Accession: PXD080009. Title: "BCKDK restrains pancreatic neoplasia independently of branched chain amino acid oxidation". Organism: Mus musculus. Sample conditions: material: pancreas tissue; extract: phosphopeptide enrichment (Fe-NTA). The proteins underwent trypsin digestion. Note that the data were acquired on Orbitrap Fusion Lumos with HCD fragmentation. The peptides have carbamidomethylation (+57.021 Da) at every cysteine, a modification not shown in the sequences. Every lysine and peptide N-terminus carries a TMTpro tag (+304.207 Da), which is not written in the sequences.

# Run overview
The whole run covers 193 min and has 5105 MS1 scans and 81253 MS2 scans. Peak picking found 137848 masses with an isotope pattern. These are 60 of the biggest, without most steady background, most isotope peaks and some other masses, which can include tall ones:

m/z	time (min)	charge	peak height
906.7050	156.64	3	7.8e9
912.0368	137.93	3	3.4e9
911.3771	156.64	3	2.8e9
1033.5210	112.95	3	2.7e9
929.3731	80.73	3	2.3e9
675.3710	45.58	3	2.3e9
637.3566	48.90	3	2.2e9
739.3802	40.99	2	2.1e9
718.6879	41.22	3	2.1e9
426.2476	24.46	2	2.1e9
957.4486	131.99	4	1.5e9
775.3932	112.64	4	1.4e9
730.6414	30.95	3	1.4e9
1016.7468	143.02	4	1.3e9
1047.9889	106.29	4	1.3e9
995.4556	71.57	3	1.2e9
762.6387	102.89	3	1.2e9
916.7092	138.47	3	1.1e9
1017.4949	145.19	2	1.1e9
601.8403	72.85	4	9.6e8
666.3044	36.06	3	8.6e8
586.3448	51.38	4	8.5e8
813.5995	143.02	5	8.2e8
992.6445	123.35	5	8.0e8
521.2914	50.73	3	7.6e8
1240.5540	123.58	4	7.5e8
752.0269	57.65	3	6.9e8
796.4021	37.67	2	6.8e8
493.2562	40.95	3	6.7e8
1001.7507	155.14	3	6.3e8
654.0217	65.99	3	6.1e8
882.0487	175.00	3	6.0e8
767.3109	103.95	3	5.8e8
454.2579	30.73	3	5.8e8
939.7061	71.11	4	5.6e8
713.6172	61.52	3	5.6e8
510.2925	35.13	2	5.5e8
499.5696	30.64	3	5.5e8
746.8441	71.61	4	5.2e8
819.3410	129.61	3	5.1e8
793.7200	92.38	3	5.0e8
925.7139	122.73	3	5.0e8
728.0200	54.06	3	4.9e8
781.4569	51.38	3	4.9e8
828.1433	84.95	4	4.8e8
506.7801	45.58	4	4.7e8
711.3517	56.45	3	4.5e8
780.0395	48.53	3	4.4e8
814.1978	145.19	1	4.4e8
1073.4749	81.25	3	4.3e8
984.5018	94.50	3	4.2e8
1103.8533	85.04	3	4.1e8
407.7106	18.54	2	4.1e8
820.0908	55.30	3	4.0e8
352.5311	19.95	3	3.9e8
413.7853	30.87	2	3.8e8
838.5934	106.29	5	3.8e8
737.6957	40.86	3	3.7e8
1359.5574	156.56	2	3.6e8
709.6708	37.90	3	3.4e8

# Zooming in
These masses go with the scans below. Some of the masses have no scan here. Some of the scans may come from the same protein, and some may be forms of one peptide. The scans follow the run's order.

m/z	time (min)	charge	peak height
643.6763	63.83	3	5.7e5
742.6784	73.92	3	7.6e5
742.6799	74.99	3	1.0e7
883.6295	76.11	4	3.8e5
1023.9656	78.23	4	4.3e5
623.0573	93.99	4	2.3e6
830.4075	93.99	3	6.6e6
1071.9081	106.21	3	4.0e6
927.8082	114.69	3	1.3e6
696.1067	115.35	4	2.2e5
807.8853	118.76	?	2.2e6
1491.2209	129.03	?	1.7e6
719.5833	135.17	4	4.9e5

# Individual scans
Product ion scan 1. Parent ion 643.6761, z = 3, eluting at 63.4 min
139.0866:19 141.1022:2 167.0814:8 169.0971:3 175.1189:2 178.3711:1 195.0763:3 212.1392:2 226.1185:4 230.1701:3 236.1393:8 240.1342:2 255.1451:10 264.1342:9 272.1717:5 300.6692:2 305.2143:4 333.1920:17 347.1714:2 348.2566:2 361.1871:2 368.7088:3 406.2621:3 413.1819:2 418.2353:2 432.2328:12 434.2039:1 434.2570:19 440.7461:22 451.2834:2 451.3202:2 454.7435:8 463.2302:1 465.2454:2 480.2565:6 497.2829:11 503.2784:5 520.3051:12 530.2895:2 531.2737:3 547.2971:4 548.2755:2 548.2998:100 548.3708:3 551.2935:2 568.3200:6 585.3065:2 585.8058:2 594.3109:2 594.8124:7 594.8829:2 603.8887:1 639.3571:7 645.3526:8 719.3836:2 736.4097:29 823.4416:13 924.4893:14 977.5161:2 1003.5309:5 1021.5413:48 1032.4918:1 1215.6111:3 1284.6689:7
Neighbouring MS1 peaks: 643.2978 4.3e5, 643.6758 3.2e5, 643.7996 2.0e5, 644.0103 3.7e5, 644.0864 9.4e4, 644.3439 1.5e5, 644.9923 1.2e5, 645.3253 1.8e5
Peak labels: no assignments
Likeliest peptide: unidentified

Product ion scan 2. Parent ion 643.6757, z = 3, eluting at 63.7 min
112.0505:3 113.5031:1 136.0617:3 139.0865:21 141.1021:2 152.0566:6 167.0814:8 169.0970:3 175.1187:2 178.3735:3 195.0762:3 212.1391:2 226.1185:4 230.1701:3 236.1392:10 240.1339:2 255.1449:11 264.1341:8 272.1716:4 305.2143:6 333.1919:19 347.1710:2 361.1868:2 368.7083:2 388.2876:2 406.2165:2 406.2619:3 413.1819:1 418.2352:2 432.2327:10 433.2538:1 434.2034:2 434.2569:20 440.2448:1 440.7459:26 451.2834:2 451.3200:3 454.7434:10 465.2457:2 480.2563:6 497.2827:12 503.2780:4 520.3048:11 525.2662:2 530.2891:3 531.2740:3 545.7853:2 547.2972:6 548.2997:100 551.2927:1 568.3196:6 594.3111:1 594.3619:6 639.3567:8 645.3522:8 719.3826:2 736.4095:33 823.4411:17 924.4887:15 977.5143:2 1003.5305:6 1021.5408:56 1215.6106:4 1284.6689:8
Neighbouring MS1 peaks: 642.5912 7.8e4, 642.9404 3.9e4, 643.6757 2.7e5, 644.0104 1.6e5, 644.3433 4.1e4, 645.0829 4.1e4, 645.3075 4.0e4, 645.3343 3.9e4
Peak labels: no assignments
Likeliest peptide: not identified

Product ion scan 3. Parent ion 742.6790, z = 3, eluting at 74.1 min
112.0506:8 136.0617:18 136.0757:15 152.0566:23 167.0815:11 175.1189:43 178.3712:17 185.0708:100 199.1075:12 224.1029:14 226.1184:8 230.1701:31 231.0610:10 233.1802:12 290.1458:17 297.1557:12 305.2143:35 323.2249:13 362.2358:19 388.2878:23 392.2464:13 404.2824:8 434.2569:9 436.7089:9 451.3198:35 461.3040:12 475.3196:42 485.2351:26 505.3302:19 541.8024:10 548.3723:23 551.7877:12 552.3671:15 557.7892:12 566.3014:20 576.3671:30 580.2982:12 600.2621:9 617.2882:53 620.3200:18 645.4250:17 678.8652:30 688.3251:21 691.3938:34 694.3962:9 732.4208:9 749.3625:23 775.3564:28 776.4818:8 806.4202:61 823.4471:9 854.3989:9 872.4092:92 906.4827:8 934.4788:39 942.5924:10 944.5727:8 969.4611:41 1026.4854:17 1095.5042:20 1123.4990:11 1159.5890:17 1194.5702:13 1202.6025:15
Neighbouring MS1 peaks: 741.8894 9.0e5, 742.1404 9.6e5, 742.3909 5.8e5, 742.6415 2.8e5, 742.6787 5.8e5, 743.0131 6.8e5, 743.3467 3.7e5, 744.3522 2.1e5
Peak labels: 175.1189 -> y1+ | 290.1458 -> y2+ | 617.2882 -> y5+ | 688.3251 -> y6+ | 775.3564 -> y7+ | 872.4092 -> y8+ | 436.7089 -> y8++ | 969.4611 -> y9+ | 485.2351 -> y9++ | 1026.4854 -> y10+ | 362.2358 -> b1+ | 475.3196 -> b2+ | 576.3671 -> b3+ | 691.3938 -> b4+ | 806.4202 -> b5+ | 934.4788 -> b6+ | 600.2621 -> y5-NH3+ | 854.3989 -> y8-H2O+ | 1095.5042 -> y11-H3PO4+ | 1194.5702 -> y12-H3PO4+ | 1159.5890 -> b9-H3PO4+ | 548.3723 -> a3+ | 906.4827 -> a6+ | 199.1075 -> PT internal | 231.0610 -> DD internal | 305.2143 -> tag ion
Likeliest peptide: GLTDDQVS(ph)GPPSAPTEDR 0.99
From: TFG protein (Tfg, Q9Z1A1)

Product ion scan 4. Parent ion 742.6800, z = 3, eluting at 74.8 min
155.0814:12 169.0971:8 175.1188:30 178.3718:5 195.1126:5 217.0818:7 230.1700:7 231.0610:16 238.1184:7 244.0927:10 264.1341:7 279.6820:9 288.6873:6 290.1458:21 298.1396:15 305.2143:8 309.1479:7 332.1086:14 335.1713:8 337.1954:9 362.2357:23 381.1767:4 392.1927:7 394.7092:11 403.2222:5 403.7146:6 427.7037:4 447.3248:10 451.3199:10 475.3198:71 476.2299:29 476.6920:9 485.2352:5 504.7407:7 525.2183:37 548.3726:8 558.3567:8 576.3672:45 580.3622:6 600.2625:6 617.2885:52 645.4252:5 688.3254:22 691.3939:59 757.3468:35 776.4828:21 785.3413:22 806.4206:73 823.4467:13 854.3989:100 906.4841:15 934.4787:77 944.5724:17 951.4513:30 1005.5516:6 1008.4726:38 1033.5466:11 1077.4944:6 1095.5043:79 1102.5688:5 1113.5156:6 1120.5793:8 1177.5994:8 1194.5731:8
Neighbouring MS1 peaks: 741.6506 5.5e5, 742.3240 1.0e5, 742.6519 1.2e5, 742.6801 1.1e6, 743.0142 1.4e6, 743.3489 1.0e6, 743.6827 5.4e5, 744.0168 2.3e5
Same precursor as scan 3. A modification may sit on another residue here, which would move the fragments between the two sites. Shared peaks include that scan's b3+, b4+, b5+, b6+, y1+, y2+, y5+ and y6+.
Peak labels: 175.1188 -> y1+ | 290.1458 -> y2+ | 617.2885 -> y5+ | 309.1479 -> y5++ | 688.3254 -> y6+ | 476.6920 -> y8++ | 525.2183 -> y9++ | 362.2357 -> b1+ | 475.3198 -> b2+ | 576.3672 -> b3+ | 691.3939 -> b4+ | 806.4206 -> b5+ | 934.4787 -> b6+ | 1033.5466 -> b7+ | 1120.5793 -> b8+ | 1177.5994 -> b9+ | 600.2625 -> y5-NH3+ | 757.3468 -> y7-H3PO4+ | 854.3989 -> y8-H3PO4+ | 427.7037 -> y8-H3PO4++ | 951.4513 -> y9-H3PO4+ | 476.2299 -> y9-H3PO4++ | 1008.4726 -> y10-H3PO4+ | 504.7407 -> y10-H3PO4++ | 1095.5043 -> y11-H3PO4+ | 1194.5731 -> y12-H3PO4+ | 558.3567 -> b3-H2O+ | 1102.5688 -> b8-H2O+ | 447.3248 -> a2+ | 548.3726 -> a3+ | 906.4841 -> a6+ | 1005.5516 -> a7+ | 1113.5156 -> prec++ | 155.0814 -> GP internal | 169.0971 -> AP internal | 195.1126 -> PP internal | 217.0818 -> TD internal | 231.0610 -> DD internal | 244.0927 -> DQ internal | 332.1086 -> TDD internal | 305.2143 -> tag ion
Likeliest peptide: GLTDDQVSGPPS(ph)APTEDR 0.99
From: TFG protein (Tfg, Q9Z1A1)

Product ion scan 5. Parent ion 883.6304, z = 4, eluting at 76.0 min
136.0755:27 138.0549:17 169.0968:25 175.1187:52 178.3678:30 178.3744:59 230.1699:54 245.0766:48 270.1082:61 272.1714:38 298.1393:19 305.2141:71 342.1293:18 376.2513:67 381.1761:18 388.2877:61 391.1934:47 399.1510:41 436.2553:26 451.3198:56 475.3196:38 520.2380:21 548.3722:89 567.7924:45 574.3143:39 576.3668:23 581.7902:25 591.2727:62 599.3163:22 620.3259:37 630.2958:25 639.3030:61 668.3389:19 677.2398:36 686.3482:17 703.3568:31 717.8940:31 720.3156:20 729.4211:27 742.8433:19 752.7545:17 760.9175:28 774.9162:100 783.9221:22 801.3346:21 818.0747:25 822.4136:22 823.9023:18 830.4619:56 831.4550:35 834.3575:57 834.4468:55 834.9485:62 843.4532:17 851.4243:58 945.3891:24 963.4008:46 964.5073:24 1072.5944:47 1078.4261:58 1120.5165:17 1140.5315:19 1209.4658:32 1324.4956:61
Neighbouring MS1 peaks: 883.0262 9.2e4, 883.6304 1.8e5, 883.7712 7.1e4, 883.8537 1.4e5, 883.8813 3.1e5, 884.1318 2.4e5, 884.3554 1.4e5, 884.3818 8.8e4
Peak labels: 175.1187 -> y1+ | 391.1934 -> y3+ | 520.2380 -> y4+ | 591.2727 -> y5+ | 720.3156 -> y6+ | 834.3575 -> y7+ | 963.4008 -> y8+ | 1078.4261 -> y9+ | 1209.4658 -> y10+ | 1324.4956 -> y11+ | 376.2513 -> b1+ | 801.3346 -> b4+ | 823.9023 -> b10++ | 945.3891 -> y8-H2O+ | 574.3143 -> b3-H3PO4+ | 703.3568 -> b4-H3PO4+ | 717.8940 -> b9-H3PO4++ | 774.9162 -> b10-H3PO4++ | 270.1082 -> PGD internal | 399.1510 -> PGDE internal | 677.2398 -> PGDEYD internal | 136.0755 -> imm(Y) | 305.2141 -> tag ion
Likeliest peptide: AS(ph)EEGGGQKNPGDEYDMDENEAESER 0.99
From: Golgi membrane protein 1 (Golm1, Q91XA2)

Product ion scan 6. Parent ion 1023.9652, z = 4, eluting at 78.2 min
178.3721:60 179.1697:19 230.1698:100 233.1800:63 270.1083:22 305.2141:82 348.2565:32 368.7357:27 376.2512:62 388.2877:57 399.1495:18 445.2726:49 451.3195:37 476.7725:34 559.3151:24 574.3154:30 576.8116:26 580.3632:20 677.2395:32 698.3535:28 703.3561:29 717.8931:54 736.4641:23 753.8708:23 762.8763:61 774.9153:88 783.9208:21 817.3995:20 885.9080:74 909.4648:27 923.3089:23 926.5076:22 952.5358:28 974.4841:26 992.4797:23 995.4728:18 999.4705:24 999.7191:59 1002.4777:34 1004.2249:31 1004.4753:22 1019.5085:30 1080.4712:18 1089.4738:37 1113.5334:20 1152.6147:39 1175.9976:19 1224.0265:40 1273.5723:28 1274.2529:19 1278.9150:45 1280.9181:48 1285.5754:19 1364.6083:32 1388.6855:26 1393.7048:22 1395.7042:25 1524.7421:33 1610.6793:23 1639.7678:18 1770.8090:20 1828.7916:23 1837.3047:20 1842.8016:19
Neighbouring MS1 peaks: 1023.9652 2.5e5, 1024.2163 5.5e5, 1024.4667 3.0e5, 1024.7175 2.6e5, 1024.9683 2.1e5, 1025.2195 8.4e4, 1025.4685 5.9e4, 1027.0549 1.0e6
Relative to scan 5, the neutral mass is about 561.34 Da heavier. Shared peaks include that scan's b1+. Moved by the same mass: that scan's y1+ to 736.4641 (y3+ here), y3+ to 952.5358 (y5+ here), y5+ to 1152.6147 (y7+ here), y7+ to 1395.7042 (y9+ here), y8+ to 1524.7421 (y10+ here).
Peak labels: 451.3195 -> y1+ | 580.3632 -> y2+ | 736.4641 -> y3+ | 368.7357 -> y3++ | 952.5358 -> y5+ | 476.7725 -> y5++ | 1152.6147 -> y7+ | 576.8116 -> y7++ | 1395.7042 -> y9+ | 698.3535 -> y9++ | 1524.7421 -> y10+ | 762.8763 -> y10++ | 1639.7678 -> y11+ | 1770.8090 -> y12+ | 885.9080 -> y12++ | 1089.4738 -> y15++ | 1224.0265 -> y18++ | 376.2512 -> b1+ | 753.8708 -> y10-H2O++ | 1080.4712 -> y15-H2O++ | 445.2726 -> b2-H3PO4+ | 574.3154 -> b3-H3PO4+ | 703.3561 -> b4-H3PO4+ | 817.3995 -> b6-H3PO4+ | 1002.4777 -> b8-H3PO4+ | 717.8931 -> b9-H3PO4++ | 774.9153 -> b10-H3PO4++ | 909.4648 -> b13-H3PO4++ | 348.2565 -> a1+ | 999.4705 -> prec-H3PO4++++ | 270.1083 -> PGD internal | 399.1495 -> PGDE internal | 677.2395 -> PGDEYD internal | 305.2141 -> tag ion | 999.7191 -> prec-H3PO4++++ M+1
Likeliest peptide: AS(ph)EEGGGQKNPGDEYDMDENEAESEREK 0.99
From: Golgi membrane protein 1 (Golm1, Q91XA2)

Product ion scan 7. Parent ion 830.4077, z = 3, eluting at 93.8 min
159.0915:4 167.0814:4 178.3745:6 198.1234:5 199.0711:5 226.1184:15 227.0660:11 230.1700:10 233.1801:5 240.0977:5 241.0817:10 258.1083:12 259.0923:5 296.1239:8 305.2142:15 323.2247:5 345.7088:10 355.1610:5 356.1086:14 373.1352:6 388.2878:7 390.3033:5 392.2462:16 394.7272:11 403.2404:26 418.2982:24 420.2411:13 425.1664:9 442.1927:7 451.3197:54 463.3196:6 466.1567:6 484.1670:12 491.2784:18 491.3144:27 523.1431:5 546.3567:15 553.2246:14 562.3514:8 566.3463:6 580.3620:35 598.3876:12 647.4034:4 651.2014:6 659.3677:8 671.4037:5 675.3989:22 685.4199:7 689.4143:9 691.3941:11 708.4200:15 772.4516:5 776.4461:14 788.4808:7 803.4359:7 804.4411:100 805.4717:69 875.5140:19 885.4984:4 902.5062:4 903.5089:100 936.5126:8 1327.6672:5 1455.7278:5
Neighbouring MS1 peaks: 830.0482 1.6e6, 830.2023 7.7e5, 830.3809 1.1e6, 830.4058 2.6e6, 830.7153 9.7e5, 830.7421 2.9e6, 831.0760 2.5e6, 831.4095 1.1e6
Peak labels: 451.3197 -> y1+ | 580.3620 -> y2+ | 708.4200 -> y3+ | 805.4717 -> y4+ | 403.2404 -> y4++ | 936.5126 -> y5+ | 418.2982 -> b1+ | 546.3567 -> b2+ | 675.3989 -> b3+ | 804.4411 -> b4+ | 903.5089 -> b5+ | 562.3514 -> y2-H2O+ | 691.3941 -> y3-NH3+ | 345.7088 -> y3-H2O++ | 394.7272 -> y4-NH3++ | 885.4984 -> b5-H2O+ | 1327.6672 -> b9-H3PO4+ | 1455.7278 -> b10-H3PO4+ | 390.3033 -> a1+ | 647.4034 -> a3+ | 776.4461 -> a4+ | 875.5140 -> a5+ | 198.1234 -> PQ-CO internal | 226.1184 -> PQ internal | 240.0977 -> QE-H2O internal | 241.0817 -> EE-H2O internal | 258.1083 -> QE internal | 259.0923 -> EE internal | 355.1610 -> PQE internal | 523.1431 -> PS(ph)EE internal | 651.2014 -> PS(ph)EEQ internal | 305.2142 -> tag ion
Likeliest peptide: LQEEVPS(ph)EEQMPQEK 0.99
From: Golgi membrane protein 1 (Golm1, Q91XA2)

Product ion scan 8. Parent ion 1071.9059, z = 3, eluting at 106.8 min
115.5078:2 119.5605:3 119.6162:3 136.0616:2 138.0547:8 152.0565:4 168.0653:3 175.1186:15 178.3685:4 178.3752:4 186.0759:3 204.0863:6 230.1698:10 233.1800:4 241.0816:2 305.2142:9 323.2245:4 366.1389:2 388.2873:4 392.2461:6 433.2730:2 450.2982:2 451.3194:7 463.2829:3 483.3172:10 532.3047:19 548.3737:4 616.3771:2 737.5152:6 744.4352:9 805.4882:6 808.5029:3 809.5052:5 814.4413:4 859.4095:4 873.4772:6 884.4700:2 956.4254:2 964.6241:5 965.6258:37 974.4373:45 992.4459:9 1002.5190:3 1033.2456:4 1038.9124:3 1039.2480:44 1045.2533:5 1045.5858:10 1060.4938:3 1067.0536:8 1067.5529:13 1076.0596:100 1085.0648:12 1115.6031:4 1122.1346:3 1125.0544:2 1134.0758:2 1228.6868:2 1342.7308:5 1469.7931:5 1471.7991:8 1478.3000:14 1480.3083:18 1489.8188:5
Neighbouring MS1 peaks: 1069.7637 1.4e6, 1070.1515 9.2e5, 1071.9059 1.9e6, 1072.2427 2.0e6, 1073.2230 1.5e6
Peak labels: 175.1186 -> y1+ | 616.3771 -> y6+ | 744.4352 -> y7+ | 873.4772 -> y8+ | 1002.5190 -> y9+ | 1115.6031 -> y10+ | 1228.6868 -> y11+ | 1342.7308 -> y12+ | 814.4413 -> y14++ | 1125.0544 -> y20++ | 737.5152 -> b1+ | 965.6258 -> b3+ | 483.3172 -> b3++ | 884.4700 -> y16-H3PO4++ | 1076.0596 -> y20-H3PO4++ | 1122.1346 -> b15-H3PO4++ | 1039.2480 -> prec-H3PO4+++ | 305.2142 -> tag ion
Likeliest peptide: KLDPAQSAS(ph)RENLLEEQGSIALR 0.90 / KLDPAQS(ph)ASRENLLEEQGSIALR 0.10
From: Spectrin alpha chain, non-erythrocytic 1 (Sptan1, P16546)

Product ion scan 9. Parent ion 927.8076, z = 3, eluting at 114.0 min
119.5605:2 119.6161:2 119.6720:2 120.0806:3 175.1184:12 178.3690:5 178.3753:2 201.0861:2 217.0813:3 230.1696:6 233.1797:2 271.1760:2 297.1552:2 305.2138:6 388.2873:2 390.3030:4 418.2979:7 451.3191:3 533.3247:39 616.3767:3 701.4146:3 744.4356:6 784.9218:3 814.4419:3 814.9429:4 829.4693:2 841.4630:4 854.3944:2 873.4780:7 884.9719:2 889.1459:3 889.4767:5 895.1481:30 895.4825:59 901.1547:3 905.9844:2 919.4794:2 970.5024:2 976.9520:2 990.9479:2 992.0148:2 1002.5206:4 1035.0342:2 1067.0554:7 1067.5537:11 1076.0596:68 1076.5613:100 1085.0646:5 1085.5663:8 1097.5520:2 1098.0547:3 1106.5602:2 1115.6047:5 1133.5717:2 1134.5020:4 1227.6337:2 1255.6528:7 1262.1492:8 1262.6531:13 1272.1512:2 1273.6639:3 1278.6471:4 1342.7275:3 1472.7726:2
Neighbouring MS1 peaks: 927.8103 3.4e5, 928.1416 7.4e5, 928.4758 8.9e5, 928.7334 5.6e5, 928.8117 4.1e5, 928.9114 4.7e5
Compared with scan 8, this peptide measures about 432.29 Da lighter. Shared peaks include that scan's y1+, y6+, y7+, y8+, y9+, y10+, y12+ and y14++. Shifted by that mass: scan 8's b3+ to 533.3247 (b2+ here).
Peak labels: 175.1184 -> y1+ | 616.3767 -> y6+ | 744.4356 -> y7+ | 873.4780 -> y8+ | 1002.5206 -> y9+ | 1115.6047 -> y10+ | 1342.7275 -> y12+ | 814.4419 -> y14++ | 418.2979 -> b1+ | 533.3247 -> b2+ | 701.4146 -> b4+ | 829.4693 -> b5+ | 271.1760 -> y2-NH3+ | 992.0148 -> y18-H3PO4++ | 1076.0596 -> y20-H3PO4++ | 1133.5717 -> y21-H3PO4++ | 784.9218 -> b12-H3PO4++ | 841.4630 -> b13-H3PO4++ | 905.9844 -> b14-H3PO4++ | 970.5024 -> b15-H3PO4++ | 1106.5602 -> b18-H3PO4++ | 390.3030 -> a1+ | 895.1481 -> prec-H3PO4+++ | 297.1552 -> PAQ internal | 305.2138 -> tag ion | 814.9429 -> y14++ M+1 | 895.4825 -> prec-H3PO4+++ M+1 | 1076.5613 -> y20-H3PO4++ M+1
Likeliest peptide: LDPAQS(ph)ASRENLLEEQGSIALR 0.65 / LDPAQSAS(ph)RENLLEEQGSIALR 0.30
From: Spectrin alpha chain, non-erythrocytic 1 (Sptan1, P16546)

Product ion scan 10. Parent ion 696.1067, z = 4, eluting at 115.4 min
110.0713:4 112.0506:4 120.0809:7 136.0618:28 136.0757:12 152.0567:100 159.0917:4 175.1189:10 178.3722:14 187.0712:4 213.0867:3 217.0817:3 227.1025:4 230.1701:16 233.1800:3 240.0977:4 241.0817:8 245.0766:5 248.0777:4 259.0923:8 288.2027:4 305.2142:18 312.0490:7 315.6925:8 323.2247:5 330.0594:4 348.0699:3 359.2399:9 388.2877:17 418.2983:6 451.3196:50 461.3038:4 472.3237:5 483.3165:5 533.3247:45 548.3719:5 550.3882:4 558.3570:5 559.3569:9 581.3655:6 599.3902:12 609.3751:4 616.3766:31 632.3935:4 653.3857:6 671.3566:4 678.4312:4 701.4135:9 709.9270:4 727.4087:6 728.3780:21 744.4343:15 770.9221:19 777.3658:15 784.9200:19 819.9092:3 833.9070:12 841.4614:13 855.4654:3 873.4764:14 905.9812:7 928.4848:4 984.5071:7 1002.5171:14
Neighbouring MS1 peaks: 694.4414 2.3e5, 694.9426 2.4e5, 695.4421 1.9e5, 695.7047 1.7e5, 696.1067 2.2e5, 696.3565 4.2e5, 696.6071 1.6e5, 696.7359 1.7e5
Against scan 8, this peptide measures about 432.30 Da lighter. The peaks in common include scan 8's y1+, y6+, y7+, y8+ and y9+. Shifted by that mass: scan 8's b3+ to 533.3247 (b2+ here).
Peak labels: 175.1189 -> y1+ | 288.2027 -> y2+ | 359.2399 -> y3+ | 472.3237 -> y4+ | 559.3569 -> y5+ | 616.3766 -> y6+ | 744.4343 -> y7+ | 873.4764 -> y8+ | 1002.5171 -> y9+ | 418.2983 -> b1+ | 533.3247 -> b2+ | 701.4135 -> b4+ | 777.3658 -> b11++ | 833.9070 -> b12++ | 727.4087 -> y7-NH3+ | 855.4654 -> y8-H2O+ | 984.5071 -> y9-H2O+ | 671.3566 -> b10-H3PO4++ | 728.3780 -> b11-H3PO4++ | 784.9200 -> b12-H3PO4++ | 841.4614 -> b13-H3PO4++ | 905.9812 -> b14-H3PO4++ | 305.2142 -> tag ion
Likeliest peptide: LDPAQS(ph)ASRENLLEEQGSIALR 0.65 / LDPAQSAS(ph)RENLLEEQGSIALR 0.35
From: Spectrin alpha chain, non-erythrocytic 1 (Sptan1, P16546)

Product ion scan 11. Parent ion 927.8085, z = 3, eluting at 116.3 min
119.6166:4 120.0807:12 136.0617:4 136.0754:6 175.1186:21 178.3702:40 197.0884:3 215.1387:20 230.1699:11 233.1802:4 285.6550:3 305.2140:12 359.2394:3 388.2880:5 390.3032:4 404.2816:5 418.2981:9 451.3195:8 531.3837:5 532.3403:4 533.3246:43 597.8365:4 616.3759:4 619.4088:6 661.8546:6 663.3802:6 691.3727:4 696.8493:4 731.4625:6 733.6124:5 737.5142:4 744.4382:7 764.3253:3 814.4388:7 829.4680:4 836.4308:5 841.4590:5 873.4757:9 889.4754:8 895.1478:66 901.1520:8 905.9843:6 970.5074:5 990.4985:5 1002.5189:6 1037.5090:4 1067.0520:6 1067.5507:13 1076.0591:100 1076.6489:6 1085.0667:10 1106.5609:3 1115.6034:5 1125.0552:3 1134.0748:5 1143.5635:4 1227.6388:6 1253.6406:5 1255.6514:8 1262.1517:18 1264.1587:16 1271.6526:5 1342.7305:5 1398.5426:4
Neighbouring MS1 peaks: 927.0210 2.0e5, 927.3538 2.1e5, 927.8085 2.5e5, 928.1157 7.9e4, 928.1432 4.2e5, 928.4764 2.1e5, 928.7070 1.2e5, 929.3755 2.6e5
Relative to scan 8, this peptide measures about 432.29 Da lighter. Recurring here: that scan's y6+, y7+, y8+, y9+, y10+, y12+, y14++ and y20++. Shifted by that mass: that scan's b3+ to 533.3246 (b2+ here).
Peak labels: 175.1186 -> y1+ | 359.2394 -> y3+ | 616.3759 -> y6+ | 744.4382 -> y7+ | 873.4757 -> y8+ | 1002.5189 -> y9+ | 1115.6034 -> y10+ | 1342.7305 -> y12+ | 814.4388 -> y14++ | 1125.0552 -> y20++ | 418.2981 -> b1+ | 533.3246 -> b2+ | 829.4680 -> b5+ | 1076.0591 -> y20-H3PO4++ | 841.4590 -> b13-H3PO4++ | 905.9843 -> b14-H3PO4++ | 970.5074 -> b15-H3PO4++ | 1106.5609 -> b18-H3PO4++ | 390.3032 -> a1+ | 895.1478 -> prec-H3PO4+++ | 305.2140 -> tag ion
Likeliest peptide: LDPAQS(ph)ASRENLLEEQGSIALR 0.65 / LDPAQSAS(ph)RENLLEEQGSIALR 0.35
From: Spectrin alpha chain, non-erythrocytic 1 (Sptan1, P16546)

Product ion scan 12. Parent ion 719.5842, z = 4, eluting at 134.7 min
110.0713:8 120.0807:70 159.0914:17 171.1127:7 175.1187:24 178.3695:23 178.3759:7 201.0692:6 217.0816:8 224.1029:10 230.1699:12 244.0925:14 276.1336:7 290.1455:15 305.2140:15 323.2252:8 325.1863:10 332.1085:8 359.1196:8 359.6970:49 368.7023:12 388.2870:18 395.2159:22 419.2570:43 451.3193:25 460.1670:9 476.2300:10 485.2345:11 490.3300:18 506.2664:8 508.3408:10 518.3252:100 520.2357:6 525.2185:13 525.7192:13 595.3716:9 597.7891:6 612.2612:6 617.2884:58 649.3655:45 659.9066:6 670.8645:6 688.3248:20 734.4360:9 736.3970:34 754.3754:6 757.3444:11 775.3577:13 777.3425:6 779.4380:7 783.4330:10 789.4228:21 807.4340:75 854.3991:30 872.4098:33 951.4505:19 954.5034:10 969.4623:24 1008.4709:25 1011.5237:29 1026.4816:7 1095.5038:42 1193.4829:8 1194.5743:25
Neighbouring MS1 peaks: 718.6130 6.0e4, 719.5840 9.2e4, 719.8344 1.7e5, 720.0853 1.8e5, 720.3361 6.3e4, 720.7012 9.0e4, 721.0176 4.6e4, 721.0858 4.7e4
Relative to scan 4, the neutral mass is about 649.29 Da heavier. The peaks in common include that scan's y1+, y2+, y5+ and y6+. Shifted by that mass: that scan's b1+ to 1011.5237 (b7+ here).
Peak labels: 175.1187 -> y1+ | 290.1455 -> y2+ | 520.2357 -> y4+ | 617.2884 -> y5+ | 688.3248 -> y6+ | 775.3577 -> y7+ | 872.4098 -> y8+ | 969.4623 -> y9+ | 485.2345 -> y9++ | 1026.4816 -> y10+ | 1193.4829 -> y11+ | 419.2570 -> b1+ | 518.3252 -> b2+ | 649.3655 -> b3+ | 736.3970 -> b4+ | 807.4340 -> b5+ | 954.5034 -> b6+ | 1011.5237 -> b7+ | 757.3444 -> y7-H2O+ | 854.3991 -> y8-H2O+ | 951.4505 -> y9-H2O+ | 476.2300 -> y9-H2O++ | 1008.4709 -> y10-H2O+ | 1095.5038 -> y11-H3PO4+ | 1194.5743 -> y12-H3PO4+ | 597.7891 -> y12-H3PO4++ | 789.4228 -> b5-H2O+ | 490.3300 -> a2+ | 779.4380 -> a5+ | 171.1127 -> GL internal | 217.0816 -> TD internal | 244.0925 -> DQ internal | 276.1336 -> AFG internal | 332.1085 -> TDD internal | 359.1196 -> DDQ internal | 460.1670 -> TDDQ internal | 120.0807 -> imm(F) | 305.2140 -> tag ion
Likeliest peptide: NVMSAFGLTDDQVS(ph)GPPSAPTEDR 0.95
From: TFG protein (Tfg, Q9Z1A1)

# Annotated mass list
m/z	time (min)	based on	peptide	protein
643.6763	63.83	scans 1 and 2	unlabelled	-
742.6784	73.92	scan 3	GLTDDQVS(ph)GPPSAPTEDR	Tfg
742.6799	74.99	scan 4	GLTDDQVSGPPS(ph)APTEDR	Tfg
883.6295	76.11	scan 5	AS(ph)EEGGGQKNPGDEYDMDENEAESER	Golm1
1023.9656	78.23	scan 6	AS(ph)EEGGGQKNPGDEYDMDENEAESEREK	Golm1
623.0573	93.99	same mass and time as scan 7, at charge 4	LQEEVPS(ph)EEQMPQEK	Golm1
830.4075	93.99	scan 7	LQEEVPS(ph)EEQMPQEK	Golm1
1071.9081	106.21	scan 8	KLDPAQSAS(ph)RENLLEEQGSIALR (site uncertain)	Sptan1
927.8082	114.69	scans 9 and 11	LDPAQS(ph)ASRENLLEEQGSIALR (site uncertain)	Sptan1
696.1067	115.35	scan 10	LDPAQS(ph)ASRENLLEEQGSIALR (site uncertain)	Sptan1
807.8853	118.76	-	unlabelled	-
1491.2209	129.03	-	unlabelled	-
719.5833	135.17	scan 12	NVMSAFGLTDDQVS(ph)GPPSAPTEDR	Tfg

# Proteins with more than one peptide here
- Scans 3, 4 and 12: 2 peptides of TFG protein (Tfg, Q9Z1A1). These scans cover residues 181-204 of its 397 residues.
- Scans 5, 6 and 7: 3 peptides of Golgi membrane protein 1 (Golm1, Q91XA2). These scans cover residues 207-221 and 318-345 of its 393 residues.
- Scans 8, 9, 10 and 11: 2 peptides of Spectrin alpha chain, non-erythrocytic 1 (Sptan1, P16546). These scans cover residues 1023-1045 of its 2472 residues.